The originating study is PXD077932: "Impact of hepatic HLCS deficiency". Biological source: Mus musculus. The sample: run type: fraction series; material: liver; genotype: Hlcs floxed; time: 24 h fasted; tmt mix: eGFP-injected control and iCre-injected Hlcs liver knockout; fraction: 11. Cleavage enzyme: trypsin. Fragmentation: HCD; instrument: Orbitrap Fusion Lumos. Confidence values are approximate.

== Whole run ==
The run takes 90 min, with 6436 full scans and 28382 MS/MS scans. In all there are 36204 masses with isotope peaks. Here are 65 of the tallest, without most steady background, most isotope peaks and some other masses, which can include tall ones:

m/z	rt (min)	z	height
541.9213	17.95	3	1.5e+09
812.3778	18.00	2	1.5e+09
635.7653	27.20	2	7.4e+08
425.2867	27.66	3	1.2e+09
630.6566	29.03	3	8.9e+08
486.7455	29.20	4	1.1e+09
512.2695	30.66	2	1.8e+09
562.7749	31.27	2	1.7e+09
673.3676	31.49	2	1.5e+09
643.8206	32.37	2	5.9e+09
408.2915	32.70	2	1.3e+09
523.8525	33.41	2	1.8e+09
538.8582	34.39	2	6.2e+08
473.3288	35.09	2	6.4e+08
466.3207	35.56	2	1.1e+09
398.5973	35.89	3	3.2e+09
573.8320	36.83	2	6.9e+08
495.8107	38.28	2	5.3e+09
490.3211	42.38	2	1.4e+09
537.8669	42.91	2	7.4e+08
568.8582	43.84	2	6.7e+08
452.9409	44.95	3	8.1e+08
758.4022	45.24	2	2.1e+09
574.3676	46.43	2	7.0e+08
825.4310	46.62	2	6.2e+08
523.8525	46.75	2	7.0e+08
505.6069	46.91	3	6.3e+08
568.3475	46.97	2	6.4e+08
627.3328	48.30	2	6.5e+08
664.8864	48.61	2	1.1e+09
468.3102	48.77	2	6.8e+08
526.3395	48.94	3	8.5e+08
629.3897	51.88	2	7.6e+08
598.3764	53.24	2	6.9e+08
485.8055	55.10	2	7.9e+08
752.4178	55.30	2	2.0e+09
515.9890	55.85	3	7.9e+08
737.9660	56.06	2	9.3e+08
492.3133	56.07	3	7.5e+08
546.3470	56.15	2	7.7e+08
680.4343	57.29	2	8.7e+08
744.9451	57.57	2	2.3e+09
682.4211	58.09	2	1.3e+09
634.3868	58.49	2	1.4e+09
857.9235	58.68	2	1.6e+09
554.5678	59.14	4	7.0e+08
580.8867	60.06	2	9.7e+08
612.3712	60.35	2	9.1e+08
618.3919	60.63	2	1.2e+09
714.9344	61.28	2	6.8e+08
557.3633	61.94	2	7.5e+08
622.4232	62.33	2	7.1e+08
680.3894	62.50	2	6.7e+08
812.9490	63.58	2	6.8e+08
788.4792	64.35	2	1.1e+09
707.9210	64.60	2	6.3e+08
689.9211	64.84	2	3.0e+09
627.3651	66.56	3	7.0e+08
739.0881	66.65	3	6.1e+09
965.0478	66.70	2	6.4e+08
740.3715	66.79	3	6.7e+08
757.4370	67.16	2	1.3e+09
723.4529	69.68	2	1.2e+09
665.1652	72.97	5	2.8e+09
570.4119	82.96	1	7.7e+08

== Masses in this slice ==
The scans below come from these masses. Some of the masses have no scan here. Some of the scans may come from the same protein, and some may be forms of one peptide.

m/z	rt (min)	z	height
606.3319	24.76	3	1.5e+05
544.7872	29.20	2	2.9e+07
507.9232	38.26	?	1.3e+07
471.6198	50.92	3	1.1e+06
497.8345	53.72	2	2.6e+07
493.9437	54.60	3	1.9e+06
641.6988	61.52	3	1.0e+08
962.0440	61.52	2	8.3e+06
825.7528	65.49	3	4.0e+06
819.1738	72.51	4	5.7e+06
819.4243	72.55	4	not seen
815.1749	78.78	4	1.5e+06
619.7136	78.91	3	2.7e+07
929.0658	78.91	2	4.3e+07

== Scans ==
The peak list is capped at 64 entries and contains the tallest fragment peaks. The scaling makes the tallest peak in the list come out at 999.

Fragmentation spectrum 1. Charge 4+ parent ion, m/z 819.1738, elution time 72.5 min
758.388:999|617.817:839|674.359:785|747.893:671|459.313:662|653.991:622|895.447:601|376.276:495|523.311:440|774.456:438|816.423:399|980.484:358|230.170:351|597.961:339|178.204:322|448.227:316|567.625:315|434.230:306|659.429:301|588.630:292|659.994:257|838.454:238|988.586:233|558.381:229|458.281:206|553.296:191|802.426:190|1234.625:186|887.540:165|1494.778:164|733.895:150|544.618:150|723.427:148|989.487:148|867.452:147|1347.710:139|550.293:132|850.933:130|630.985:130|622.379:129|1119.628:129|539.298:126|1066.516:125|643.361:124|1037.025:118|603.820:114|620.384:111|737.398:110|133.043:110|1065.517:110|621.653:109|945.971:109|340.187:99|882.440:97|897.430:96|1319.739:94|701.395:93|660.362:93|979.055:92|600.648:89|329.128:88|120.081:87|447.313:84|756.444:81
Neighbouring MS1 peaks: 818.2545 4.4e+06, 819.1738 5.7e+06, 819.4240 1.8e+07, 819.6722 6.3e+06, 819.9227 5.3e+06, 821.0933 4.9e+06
Labelled peaks: 376.276 y1 +K(+229.16), 523.311 y2 +M(+15.99), 622.379 y3 +V, 723.427 y4 +T, 838.454 y5 +D, 458.281 b2 +(+229.16)-LD, 643.361 b4 +GQ, 758.388 b5 +D, 895.447 b6 +H, 448.227 b6^2, 553.296 b8^2 +PL, 1234.625 b9 +E, 617.817 b9^2, 1347.710 b10 +I, 674.359 b10^2, 1494.778 b11 +F, 747.893 b11^2, 816.423 b12^2 +H, 544.618 b12^3, 597.961 b13^3 +C(+57.02), 945.971 b14^2 +V, 630.985 b14^3, 989.487 b15^2 +S, 659.994 b15^3, 459.313 y2-CH4SO, 558.381 y3-CH4SO, 659.429 y4-CH4SO, 774.456 y5-CH4SO, 887.540 y6-CH4SO, 988.586 y7-CH4SO, 1119.628 y8-CH4SO, 1319.739 y10-CH4SO, 980.484 b15-H2O^2, 1037.025 b16-H2O^2, 867.452 a6, 340.187 PLE internal, 737.398 PLEIFH internal, 120.081 immonium F, 133.043 immonium C(cam), 230.170 whole tag
Top hit: (+229.16)-LDGQDHPLEIFHC(+57.02)VSLMTLDTVM(+15.99)K(+229.16) - 0.99

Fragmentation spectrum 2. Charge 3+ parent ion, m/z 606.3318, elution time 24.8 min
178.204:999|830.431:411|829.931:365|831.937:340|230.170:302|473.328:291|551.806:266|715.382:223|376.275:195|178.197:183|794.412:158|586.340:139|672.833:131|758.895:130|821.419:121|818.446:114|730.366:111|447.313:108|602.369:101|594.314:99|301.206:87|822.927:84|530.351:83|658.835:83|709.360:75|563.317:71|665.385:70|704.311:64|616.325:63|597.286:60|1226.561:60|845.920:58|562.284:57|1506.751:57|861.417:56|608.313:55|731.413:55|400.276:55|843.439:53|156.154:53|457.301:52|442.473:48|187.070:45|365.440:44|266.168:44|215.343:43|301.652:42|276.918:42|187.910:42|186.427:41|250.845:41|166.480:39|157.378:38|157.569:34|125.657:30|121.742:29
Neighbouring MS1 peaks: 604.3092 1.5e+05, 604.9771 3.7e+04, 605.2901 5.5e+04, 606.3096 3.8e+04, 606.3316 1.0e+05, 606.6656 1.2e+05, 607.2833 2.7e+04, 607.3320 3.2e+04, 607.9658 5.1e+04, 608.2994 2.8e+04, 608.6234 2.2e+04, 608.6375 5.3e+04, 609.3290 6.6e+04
Labelled peaks: 376.275 y1 +K(+229.16), 473.328 y2 +P, 602.369 y3 +E, 731.413 y4 +E, 818.446 y5 +S, 551.806 y7^2 +QR, 616.325 y8^2 +E, 709.360 y10^2 +GE, 758.895 y11^2 +V, 301.206 b1 +(+229.16)-A, 400.276 b2 +V, 457.301 b3 +G, 586.340 b4 +E, 715.382 b5 +E, 843.439 b6 +Q, 608.313 b9^2 +RSE, 672.833 b10^2 +E, 230.170 whole tag
Top hit: (+229.16)-AVGEEQRSEEPK(+229.16) - 0.99

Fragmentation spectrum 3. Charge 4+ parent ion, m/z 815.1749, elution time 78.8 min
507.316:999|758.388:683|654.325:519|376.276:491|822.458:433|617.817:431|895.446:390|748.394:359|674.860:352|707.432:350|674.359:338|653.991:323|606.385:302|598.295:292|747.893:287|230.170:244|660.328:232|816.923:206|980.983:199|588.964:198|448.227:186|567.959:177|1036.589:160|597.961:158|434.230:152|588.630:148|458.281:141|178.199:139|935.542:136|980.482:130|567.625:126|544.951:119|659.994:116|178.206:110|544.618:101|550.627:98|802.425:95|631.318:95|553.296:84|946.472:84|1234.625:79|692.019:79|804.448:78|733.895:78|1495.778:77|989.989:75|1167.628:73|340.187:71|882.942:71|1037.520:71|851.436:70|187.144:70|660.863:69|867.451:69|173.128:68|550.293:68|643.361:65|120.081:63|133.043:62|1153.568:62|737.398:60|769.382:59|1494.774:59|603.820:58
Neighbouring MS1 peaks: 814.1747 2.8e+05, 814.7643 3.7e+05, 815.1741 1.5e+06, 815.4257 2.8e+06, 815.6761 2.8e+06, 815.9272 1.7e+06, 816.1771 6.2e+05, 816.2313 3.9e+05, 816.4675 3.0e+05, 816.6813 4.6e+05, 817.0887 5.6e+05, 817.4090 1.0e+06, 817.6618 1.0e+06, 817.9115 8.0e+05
Against scan 1, this peptide measures about 16.00 Da lighter. Shared peaks include that scan's b9^2, b10^2, b11, b11^2, b12^3, b13^3, b15^3 and y1. Moved by the same mass: that scan's y2 to 507.316, y3 to 606.385, y4 to 707.432, y5 to 822.458.
Labelled peaks: 376.276 y1 +K(+229.16), 507.316 y2 +M, 606.385 y3 +V, 707.432 y4 +T, 822.458 y5 +D, 935.542 y6 +L, 1036.589 y7 +T, 1167.628 y8 +M, 458.281 b2 +(+229.16)-LD, 643.361 b4 +GQ, 758.388 b5 +D, 895.446 b6 +H, 448.227 b6^2, 553.296 b8^2 +PL, 1234.625 b9 +E, 617.817 b9^2, 674.359 b10^2 +I, 1494.774 b11 +F, 747.893 b11^2, 544.618 b12^3 +H, 597.961 b13^3 +C(+57.02), 659.994 b15^3 +VS, 804.448 y5-H2O, 980.482 b15-H2O^2, 980.983 b15-NH3^2, 1037.520 b16-NH3^2, 1153.568 b18-NH3^2, 867.451 a6, 340.187 PLE internal, 737.398 PLEIFH internal, 120.081 immonium F, 133.043 immonium C(cam), 230.170 whole tag, 544.951 b12^3 isotope, 598.295 b13^3 isotope, 660.328 b15^3 isotope, 674.860 b10^2 isotope, 748.394 b11^2 isotope, 1495.778 b11 isotope
Top hit: (+229.16)-LDGQDHPLEIFHC(+57.02)VSLMTLDTVMK(+229.16) - 0.99

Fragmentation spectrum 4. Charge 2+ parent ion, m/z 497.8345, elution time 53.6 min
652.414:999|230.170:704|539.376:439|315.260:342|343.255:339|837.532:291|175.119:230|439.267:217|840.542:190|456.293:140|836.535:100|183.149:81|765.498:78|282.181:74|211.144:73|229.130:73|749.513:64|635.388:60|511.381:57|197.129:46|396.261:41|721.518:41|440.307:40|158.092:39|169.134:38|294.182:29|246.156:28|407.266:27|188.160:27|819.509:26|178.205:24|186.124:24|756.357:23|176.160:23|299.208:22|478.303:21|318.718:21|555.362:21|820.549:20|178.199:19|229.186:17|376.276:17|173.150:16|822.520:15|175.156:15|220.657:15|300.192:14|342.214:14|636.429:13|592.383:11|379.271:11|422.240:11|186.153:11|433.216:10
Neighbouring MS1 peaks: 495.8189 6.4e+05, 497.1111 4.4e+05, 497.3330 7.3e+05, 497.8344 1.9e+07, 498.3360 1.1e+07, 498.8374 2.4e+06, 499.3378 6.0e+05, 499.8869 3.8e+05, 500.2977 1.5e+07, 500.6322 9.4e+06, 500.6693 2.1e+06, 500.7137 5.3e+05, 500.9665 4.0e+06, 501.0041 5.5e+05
Labelled peaks: 175.119 y1 +R, 246.156 y2 +A, 456.293 y4 +PI, 555.362 y5 +V, 652.414 y6 +P, 343.255 b1 +(+229.16)-I, 440.307 b2 +P, 539.376 b3 +V, 636.429 b4 +P, 749.513 b5 +I, 820.549 b6 +A, 158.092 y1-NH3, 229.130 y2-NH3, 342.214 y3-NH3, 439.267 y4-NH3, 635.388 y6-NH3, 315.260 a1, 511.381 a3, 721.518 a5, 169.134 PV-CO internal, 183.149 PI-CO internal, 197.129 PV internal, 211.144 PI internal, 282.181 PIA internal, 294.182 PVP internal, 407.266 PVPI internal, 478.303 PVPIA internal, 230.170 whole tag
Top hit: (+229.16)-IPVPIAR - 0.99

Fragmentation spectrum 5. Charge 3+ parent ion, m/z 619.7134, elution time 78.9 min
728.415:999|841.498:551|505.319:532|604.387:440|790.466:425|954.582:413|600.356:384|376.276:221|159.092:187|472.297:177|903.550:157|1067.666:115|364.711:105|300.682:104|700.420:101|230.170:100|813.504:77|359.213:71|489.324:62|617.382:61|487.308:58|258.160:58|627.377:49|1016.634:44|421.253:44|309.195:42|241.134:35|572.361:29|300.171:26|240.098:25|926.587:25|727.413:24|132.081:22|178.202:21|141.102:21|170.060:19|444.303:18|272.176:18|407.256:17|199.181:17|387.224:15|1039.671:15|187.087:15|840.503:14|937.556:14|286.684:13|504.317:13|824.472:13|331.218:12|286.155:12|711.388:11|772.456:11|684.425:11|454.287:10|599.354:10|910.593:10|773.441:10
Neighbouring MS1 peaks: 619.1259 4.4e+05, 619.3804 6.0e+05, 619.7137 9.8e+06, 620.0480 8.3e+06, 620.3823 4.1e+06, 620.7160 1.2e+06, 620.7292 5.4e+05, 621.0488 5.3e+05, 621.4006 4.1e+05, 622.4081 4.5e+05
Labelled peaks: 376.276 y1 +K(+229.16), 505.319 y2 +E, 604.387 y3 +V, 790.466 y4 +W, 903.550 y5 +I, 1016.634 y6 +L, 359.213 b1 +(+229.16)-E, 472.297 b2 +L, 600.356 b3 +Q, 728.415 b4 +Q, 841.498 b5 +I, 954.582 b6 +L, 1067.666 b7 +I, 487.308 y2-H2O, 772.456 y4-H2O, 773.441 y4-NH3, 387.224 y4-NH3^2, 454.287 b2-H2O, 711.388 b4-NH3, 824.472 b5-NH3, 937.556 b6-NH3, 331.218 a1, 444.303 a2, 572.361 a3, 700.420 a4, 813.504 a5, 926.587 a6, 1039.671 a7, 258.160 WV-CO internal, 272.176 IW-CO internal, 286.155 WV internal, 300.171 IW internal, 159.092 immonium W, 230.170 whole tag
Top hit: (+229.16)-ELQQILIWVEK(+229.16) - 0.99

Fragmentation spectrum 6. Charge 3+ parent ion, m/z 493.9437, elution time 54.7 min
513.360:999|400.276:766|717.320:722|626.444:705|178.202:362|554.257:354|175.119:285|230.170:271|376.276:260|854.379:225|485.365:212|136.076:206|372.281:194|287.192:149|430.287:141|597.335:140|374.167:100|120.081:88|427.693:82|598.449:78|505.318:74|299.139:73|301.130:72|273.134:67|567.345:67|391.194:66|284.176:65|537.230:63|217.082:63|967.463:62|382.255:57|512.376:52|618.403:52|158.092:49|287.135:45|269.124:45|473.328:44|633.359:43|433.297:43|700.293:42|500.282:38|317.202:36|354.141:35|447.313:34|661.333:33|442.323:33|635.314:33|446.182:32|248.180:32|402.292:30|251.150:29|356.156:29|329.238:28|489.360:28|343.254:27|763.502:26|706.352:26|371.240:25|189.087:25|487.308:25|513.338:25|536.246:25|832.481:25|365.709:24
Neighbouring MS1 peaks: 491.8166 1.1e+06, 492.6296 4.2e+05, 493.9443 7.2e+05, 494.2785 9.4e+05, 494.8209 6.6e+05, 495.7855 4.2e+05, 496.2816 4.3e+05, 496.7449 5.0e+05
Labelled peaks: 175.119 y1 +R, 391.194 y3 +SE, 554.257 y4 +Y, 717.320 y5 +Y, 854.379 y6 +H, 427.693 y6^2, 967.463 y7 +L, 287.192 b1 +(+229.16)-G, 400.276 b2 +L, 513.360 b3 +I, 626.444 b4 +L, 763.502 b5 +H, 382.255 b5^2, 158.092 y1-NH3, 287.135 y2-NH3, 374.167 y3-NH3, 536.246 y4-H2O, 537.230 y4-NH3, 700.293 y5-NH3, 372.281 a2, 485.365 a3, 598.449 a4, 189.087 SE-CO internal, 217.082 SE internal, 251.150 LH internal, 273.134 HY-CO internal, 301.130 HY internal, 136.076 immonium Y, 230.170 whole tag
Top hit: (+229.16)-GLILHYYSER - 0.99

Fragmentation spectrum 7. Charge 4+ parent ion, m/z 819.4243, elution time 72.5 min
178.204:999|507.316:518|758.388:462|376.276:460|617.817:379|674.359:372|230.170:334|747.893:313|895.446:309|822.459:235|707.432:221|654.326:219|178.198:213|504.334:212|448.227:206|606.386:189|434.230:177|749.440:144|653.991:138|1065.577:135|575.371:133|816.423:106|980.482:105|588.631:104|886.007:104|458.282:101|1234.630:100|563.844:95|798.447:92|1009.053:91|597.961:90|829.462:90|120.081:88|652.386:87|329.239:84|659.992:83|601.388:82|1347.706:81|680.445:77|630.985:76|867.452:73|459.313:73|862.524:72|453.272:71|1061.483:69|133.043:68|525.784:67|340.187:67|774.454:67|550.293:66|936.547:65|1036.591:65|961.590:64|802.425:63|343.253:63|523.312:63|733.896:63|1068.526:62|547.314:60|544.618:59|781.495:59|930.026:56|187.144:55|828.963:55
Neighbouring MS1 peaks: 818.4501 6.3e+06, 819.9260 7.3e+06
Labelled peaks: 376.276 y1 +K(+229.16), 507.316 y2 +M, 606.386 y3 +V, 707.432 y4 +T, 822.459 y5 +D, 1036.591 y7 +TL, 343.253 b1 +(+229.16)-L, 458.282 b2 +D, 758.388 b5 +GQD, 895.446 b6 +H, 448.227 b6^2, 1234.630 b9 +PLE, 617.817 b9^2, 1347.706 b10 +I, 674.359 b10^2, 747.893 b11^2 +F, 816.423 b12^2 +H, 544.618 b12^3, 597.961 b13^3 +C(+57.02), 630.985 b14^3 +V, 659.992 b15^3 +S, 980.482 b15-H2O^2, 867.452 a6, 340.187 PLE internal, 453.272 PLEI internal, 120.081 immonium F, 133.043 immonium C(cam), 230.170 whole tag
Top hit: (+229.16)-LDGQDHPLEIFHC(+57.02)VSLM(+15.99)TLDTVMK(+229.16) selected as M+1 - 0.99

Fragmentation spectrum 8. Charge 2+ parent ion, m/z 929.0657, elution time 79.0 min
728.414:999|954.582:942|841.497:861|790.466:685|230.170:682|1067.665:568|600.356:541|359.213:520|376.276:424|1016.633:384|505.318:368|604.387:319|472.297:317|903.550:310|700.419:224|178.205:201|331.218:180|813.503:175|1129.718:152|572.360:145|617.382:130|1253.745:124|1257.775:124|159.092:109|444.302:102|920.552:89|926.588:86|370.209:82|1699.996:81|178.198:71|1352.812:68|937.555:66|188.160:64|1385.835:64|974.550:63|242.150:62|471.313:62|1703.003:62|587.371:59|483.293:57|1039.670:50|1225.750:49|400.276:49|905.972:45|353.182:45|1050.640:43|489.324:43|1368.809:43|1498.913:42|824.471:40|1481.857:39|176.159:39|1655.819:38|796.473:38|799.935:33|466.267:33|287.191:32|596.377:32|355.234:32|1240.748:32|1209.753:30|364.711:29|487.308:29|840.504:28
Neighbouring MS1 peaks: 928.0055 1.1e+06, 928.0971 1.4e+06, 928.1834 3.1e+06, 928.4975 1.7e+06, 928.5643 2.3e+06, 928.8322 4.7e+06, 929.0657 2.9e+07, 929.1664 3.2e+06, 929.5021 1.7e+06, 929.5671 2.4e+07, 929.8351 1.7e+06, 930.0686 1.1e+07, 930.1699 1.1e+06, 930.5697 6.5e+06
The same neutral mass as scan 5, in a different charge state and at about the same time. Shared peaks include that scan's b6, b7, y1, y2, y3, y4, y5 and y6.
Labelled peaks: 376.276 y1 +K(+229.16), 505.318 y2 +E, 604.387 y3 +V, 790.466 y4 +W, 903.550 y5 +I, 1016.633 y6 +L, 1129.718 y7 +I, 1257.775 y8 +Q, 1385.835 y9 +Q, 1498.913 y10 +L, 359.213 b1 +(+229.16)-E, 472.297 b2 +L, 600.356 b3 +Q, 728.414 b4 +Q, 841.497 b5 +I, 954.582 b6 +L, 1067.665 b7 +I, 1253.745 b8 +W, 1352.812 b9 +V, 1481.857 b10 +E, 487.308 y2-H2O, 1240.748 y8-NH3, 1368.809 y9-NH3, 824.471 b5-NH3, 937.555 b6-NH3, 1050.640 b7-NH3, 331.218 a1, 444.302 a2, 572.360 a3, 700.419 a4, 813.503 a5, 926.588 a6, 1039.670 a7, 1225.750 a8, 920.552 parent-NH3^2, 242.150 LQ internal, 355.234 QIL internal, 370.209 LQQ internal, 483.293 LQQI internal, 159.092 immonium W, 230.170 whole tag
Top hit: (+229.16)-ELQQILIWVEK(+229.16) - 0.99

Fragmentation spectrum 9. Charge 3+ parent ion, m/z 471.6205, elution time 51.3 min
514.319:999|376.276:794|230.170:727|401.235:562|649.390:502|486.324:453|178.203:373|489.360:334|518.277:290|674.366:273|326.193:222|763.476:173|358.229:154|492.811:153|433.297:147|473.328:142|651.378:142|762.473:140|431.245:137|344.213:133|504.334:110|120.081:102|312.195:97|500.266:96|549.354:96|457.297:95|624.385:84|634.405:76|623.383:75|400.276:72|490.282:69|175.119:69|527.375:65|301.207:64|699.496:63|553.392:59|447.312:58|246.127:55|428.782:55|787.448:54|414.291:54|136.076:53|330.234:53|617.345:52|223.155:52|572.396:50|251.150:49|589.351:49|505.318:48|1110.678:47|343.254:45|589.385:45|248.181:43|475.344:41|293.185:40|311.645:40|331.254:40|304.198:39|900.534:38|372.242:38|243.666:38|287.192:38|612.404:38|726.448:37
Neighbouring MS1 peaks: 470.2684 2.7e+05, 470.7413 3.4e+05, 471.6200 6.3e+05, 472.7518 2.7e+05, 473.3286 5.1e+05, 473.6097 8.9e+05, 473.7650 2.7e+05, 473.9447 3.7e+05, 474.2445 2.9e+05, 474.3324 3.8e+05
Labelled peaks: 376.276 y1 +K(+229.16), 489.360 y2 +L, 649.390 y3 +C(+57.02), 762.473 y4 +L, 344.213 b1 +(+229.16)-N, 401.235 b2 +G, 514.319 b3 +I, 651.378 b4 +H, 326.193 b4^2, 486.324 a3, 623.383 a4, 223.155 IH-CO internal, 251.150 IH internal, 230.170 whole tag
Top hit: (+229.16)-NGIHLC(+57.02)LK(+229.16) - 0.99
Looks chimeric with: (+229.16)-NSSVGLIQLNRPK(+229.16), 4+, precursor 471.79. Ions: 431.245 b2, 473.328 y2, 518.277 b3, 617.345 b4, 674.366 b5, 787.448 b6, 900.534 b7

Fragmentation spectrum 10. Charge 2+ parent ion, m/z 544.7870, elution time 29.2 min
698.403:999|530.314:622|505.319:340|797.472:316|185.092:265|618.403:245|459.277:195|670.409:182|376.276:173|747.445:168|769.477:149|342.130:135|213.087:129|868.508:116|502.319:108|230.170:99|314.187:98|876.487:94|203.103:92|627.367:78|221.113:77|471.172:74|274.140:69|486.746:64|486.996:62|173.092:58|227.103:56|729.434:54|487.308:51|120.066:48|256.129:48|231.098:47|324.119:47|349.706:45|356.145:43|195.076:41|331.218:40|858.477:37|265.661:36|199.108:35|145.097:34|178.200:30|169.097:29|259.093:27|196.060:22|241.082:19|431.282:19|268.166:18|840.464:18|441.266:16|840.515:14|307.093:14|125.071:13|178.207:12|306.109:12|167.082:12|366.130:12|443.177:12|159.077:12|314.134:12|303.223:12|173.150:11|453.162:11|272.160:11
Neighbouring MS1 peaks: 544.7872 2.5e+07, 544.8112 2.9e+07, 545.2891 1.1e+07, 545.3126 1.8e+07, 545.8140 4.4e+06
Labelled peaks: 376.276 y1 +K(+229.16), 505.319 y2 +E, 618.403 y3 +I, 747.445 y4 +E, 876.487 y5 +E, 213.087 b2 +DP, 342.130 b3 +E, 471.172 b4 +E, 487.308 y2-H2O, 729.434 y4-H2O, 858.477 y5-H2O, 195.076 b2-H2O, 324.119 b3-H2O, 453.162 b4-H2O, 185.092 a2, 314.134 a3, 443.177 a4, 356.145 PEE internal, 230.170 whole tag
Top hit: DPEEIEK(+229.16) - 0.95

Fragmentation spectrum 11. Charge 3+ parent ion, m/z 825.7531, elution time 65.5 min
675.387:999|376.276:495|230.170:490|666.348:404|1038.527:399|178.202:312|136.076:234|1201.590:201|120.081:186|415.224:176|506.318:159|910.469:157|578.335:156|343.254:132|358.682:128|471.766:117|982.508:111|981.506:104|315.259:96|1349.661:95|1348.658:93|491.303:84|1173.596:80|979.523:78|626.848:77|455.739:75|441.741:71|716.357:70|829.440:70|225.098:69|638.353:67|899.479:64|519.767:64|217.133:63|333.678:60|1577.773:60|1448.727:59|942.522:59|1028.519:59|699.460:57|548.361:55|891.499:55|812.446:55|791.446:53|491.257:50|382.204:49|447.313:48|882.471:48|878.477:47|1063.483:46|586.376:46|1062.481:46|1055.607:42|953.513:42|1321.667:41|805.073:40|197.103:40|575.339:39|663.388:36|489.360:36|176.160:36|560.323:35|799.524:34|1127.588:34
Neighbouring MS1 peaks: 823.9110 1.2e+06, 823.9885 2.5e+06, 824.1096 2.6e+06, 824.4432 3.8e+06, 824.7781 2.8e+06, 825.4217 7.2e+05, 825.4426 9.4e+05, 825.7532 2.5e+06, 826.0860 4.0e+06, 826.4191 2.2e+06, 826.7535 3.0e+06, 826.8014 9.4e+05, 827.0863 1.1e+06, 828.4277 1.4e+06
Labelled peaks: 376.276 y1 +K(+229.16), 491.303 y2 +D, 578.335 y3 +S, 675.387 y4 +P, 812.446 y5 +H, 899.479 y6 +S, 1028.519 y7 +E, 1127.588 y8 +V, 343.254 b1 +(+229.16)-I, 506.318 b2 +Y, 666.348 b3 +C(+57.02), 910.469 b5 +PF, 981.506 b6 +A, 1038.527 b7 +G, 1201.590 b8 +Y, 1348.658 b9 +F, 560.323 y3-H2O, 315.259 a1, 638.353 a3, 882.471 a5, 953.513 a6, 1173.596 a8, 197.103 SH-CO internal, 225.098 SH internal, 120.081 immonium F, 136.076 immonium Y, 230.170 whole tag, 982.508 b6 isotope, 1349.661 b9 isotope
Top hit: (+229.16)-IYC(+57.02)PFAGYFVESHPSDK(+229.16) - 0.99

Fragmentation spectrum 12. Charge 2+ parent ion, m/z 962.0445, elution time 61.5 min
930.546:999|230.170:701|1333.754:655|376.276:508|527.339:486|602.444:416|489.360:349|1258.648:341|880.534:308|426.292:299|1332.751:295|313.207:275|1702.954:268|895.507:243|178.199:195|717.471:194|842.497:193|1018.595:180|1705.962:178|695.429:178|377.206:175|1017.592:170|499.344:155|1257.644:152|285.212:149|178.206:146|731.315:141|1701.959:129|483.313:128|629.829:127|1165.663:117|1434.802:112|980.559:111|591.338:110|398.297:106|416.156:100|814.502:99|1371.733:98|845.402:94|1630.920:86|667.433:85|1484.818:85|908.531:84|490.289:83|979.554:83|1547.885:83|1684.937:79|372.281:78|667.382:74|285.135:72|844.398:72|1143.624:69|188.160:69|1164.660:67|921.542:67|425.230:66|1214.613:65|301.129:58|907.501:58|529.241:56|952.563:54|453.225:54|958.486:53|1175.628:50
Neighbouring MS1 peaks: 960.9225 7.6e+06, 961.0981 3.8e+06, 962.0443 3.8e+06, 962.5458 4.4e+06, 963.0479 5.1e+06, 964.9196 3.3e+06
Labelled peaks: 376.276 y1 +K(+229.16), 489.360 y2 +L, 602.444 y3 +I, 717.471 y4 +D, 880.534 y5 +Y, 1017.592 y6 +H, 1164.660 y7 +F, 1332.751 y9 +PA, 377.206 b1 +(+229.16)-M(+15.99), 490.289 b2 +L, 591.338 b3 +T, 426.292 b2-CH4SO, 527.339 b3-CH4SO, 695.429 b5-CH4SO, 842.497 b6-CH4SO, 979.554 b7-CH4SO, 1257.644 b9-CH4SO, 416.156 HYD internal, 453.225 PAFH internal, 529.241 HYDI internal, 731.315 PAFHYD internal, 230.170 whole tag, 1018.595 y6 isotope
Top hit: (+229.16)-M(+15.99)LTPAFHYDILK(+229.16) - 0.99

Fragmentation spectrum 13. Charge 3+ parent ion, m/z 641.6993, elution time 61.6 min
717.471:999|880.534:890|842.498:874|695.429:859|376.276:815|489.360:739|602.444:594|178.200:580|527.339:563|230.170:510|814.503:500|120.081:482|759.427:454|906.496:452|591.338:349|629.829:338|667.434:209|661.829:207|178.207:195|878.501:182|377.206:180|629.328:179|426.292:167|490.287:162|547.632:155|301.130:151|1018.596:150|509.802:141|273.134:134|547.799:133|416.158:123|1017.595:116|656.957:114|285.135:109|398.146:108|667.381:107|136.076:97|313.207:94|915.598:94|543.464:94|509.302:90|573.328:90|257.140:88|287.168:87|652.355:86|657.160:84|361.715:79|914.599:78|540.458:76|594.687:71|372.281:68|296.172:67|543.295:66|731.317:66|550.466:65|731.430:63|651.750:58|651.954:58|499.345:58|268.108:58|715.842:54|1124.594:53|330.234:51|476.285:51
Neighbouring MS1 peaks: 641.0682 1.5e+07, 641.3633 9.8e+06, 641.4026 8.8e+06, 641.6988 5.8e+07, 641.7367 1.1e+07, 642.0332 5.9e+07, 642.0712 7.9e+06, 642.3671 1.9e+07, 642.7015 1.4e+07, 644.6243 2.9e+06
Same neutral mass as scan 12, at another charge and at about the same time. Recurring here: that scan's b2, b3, y1, y2, y3, y4, y5 and y6.
Labelled peaks: 376.276 y1 +K(+229.16), 489.360 y2 +L, 602.444 y3 +I, 717.471 y4 +D, 880.534 y5 +Y, 1017.595 y6 +H, 509.302 y6^2, 377.206 b1 +(+229.16)-M(+15.99), 490.287 b2 +L, 591.338 b3 +T, 759.427 b5 +PA, 906.496 b6 +F, 426.292 b2-CH4SO, 527.339 b3-CH4SO, 573.328 b3-H2O, 695.429 b5-CH4SO, 842.498 b6-CH4SO, 731.430 a5, 878.501 a6, 257.140 FH-CO internal, 273.134 HY-CO internal, 285.135 FH internal, 301.130 HY internal, 416.158 HYD internal, 731.317 PAFHYD internal, 120.081 immonium F, 136.076 immonium Y, 230.170 whole tag
Top hit: (+229.16)-M(+15.99)LTPAFHYDILK(+229.16) - 0.99

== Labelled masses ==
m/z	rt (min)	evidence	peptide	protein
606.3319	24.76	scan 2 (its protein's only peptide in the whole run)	(+229.16)-AVGEEQRSEEPK(+229.16)	Akap12 (rests on one peptide)
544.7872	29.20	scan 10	DPEEIEK(+229.16)	Rpsa (or a close relative)
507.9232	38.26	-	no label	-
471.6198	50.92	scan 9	(+229.16)-NGIHLC(+57.02)LK(+229.16)	Cyp4a14
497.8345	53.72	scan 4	(+229.16)-IPVPIAR	Cyp4a14
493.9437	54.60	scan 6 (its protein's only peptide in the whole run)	(+229.16)-GLILHYYSER	Gucy1b1 (rests on one peptide)
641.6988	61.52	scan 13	(+229.16)-M(+15.99)LTPAFHYDILK(+229.16)	Cyp4a14 (or a close relative)
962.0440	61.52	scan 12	(+229.16)-M(+15.99)LTPAFHYDILK(+229.16)	Cyp4a14 (or a close relative)
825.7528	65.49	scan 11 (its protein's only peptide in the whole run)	(+229.16)-IYC(+57.02)PFAGYFVESHPSDK(+229.16)	Cmah (rests on one peptide)
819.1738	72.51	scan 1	(+229.16)-LDGQDHPLEIFHC(+57.02)VSLMTLDTVM(+15.99)K(+229.16)	Cyp4a14
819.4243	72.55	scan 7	(+229.16)-LDGQDHPLEIFHC(+57.02)VSLM(+15.99)TLDTVMK(+229.16) selected as M+1	Cyp4a14
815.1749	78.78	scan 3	(+229.16)-LDGQDHPLEIFHC(+57.02)VSLMTLDTVMK(+229.16)	Cyp4a14
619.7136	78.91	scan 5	(+229.16)-ELQQILIWVEK(+229.16)	Cyp4a14
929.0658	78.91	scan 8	(+229.16)-ELQQILIWVEK(+229.16)	Cyp4a14

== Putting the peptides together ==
- Scans 1, 3, 4, 5, 7, 8, 9, 12 and 13: 5 peptides of Cytochrome P450 4A14 (Cyp4a14, O35728). These scans cover residues 68-78, 142-153, 173-196, 484-490 and 497-504 of its 507 residues. 1 of the peptides could also come from a close relative.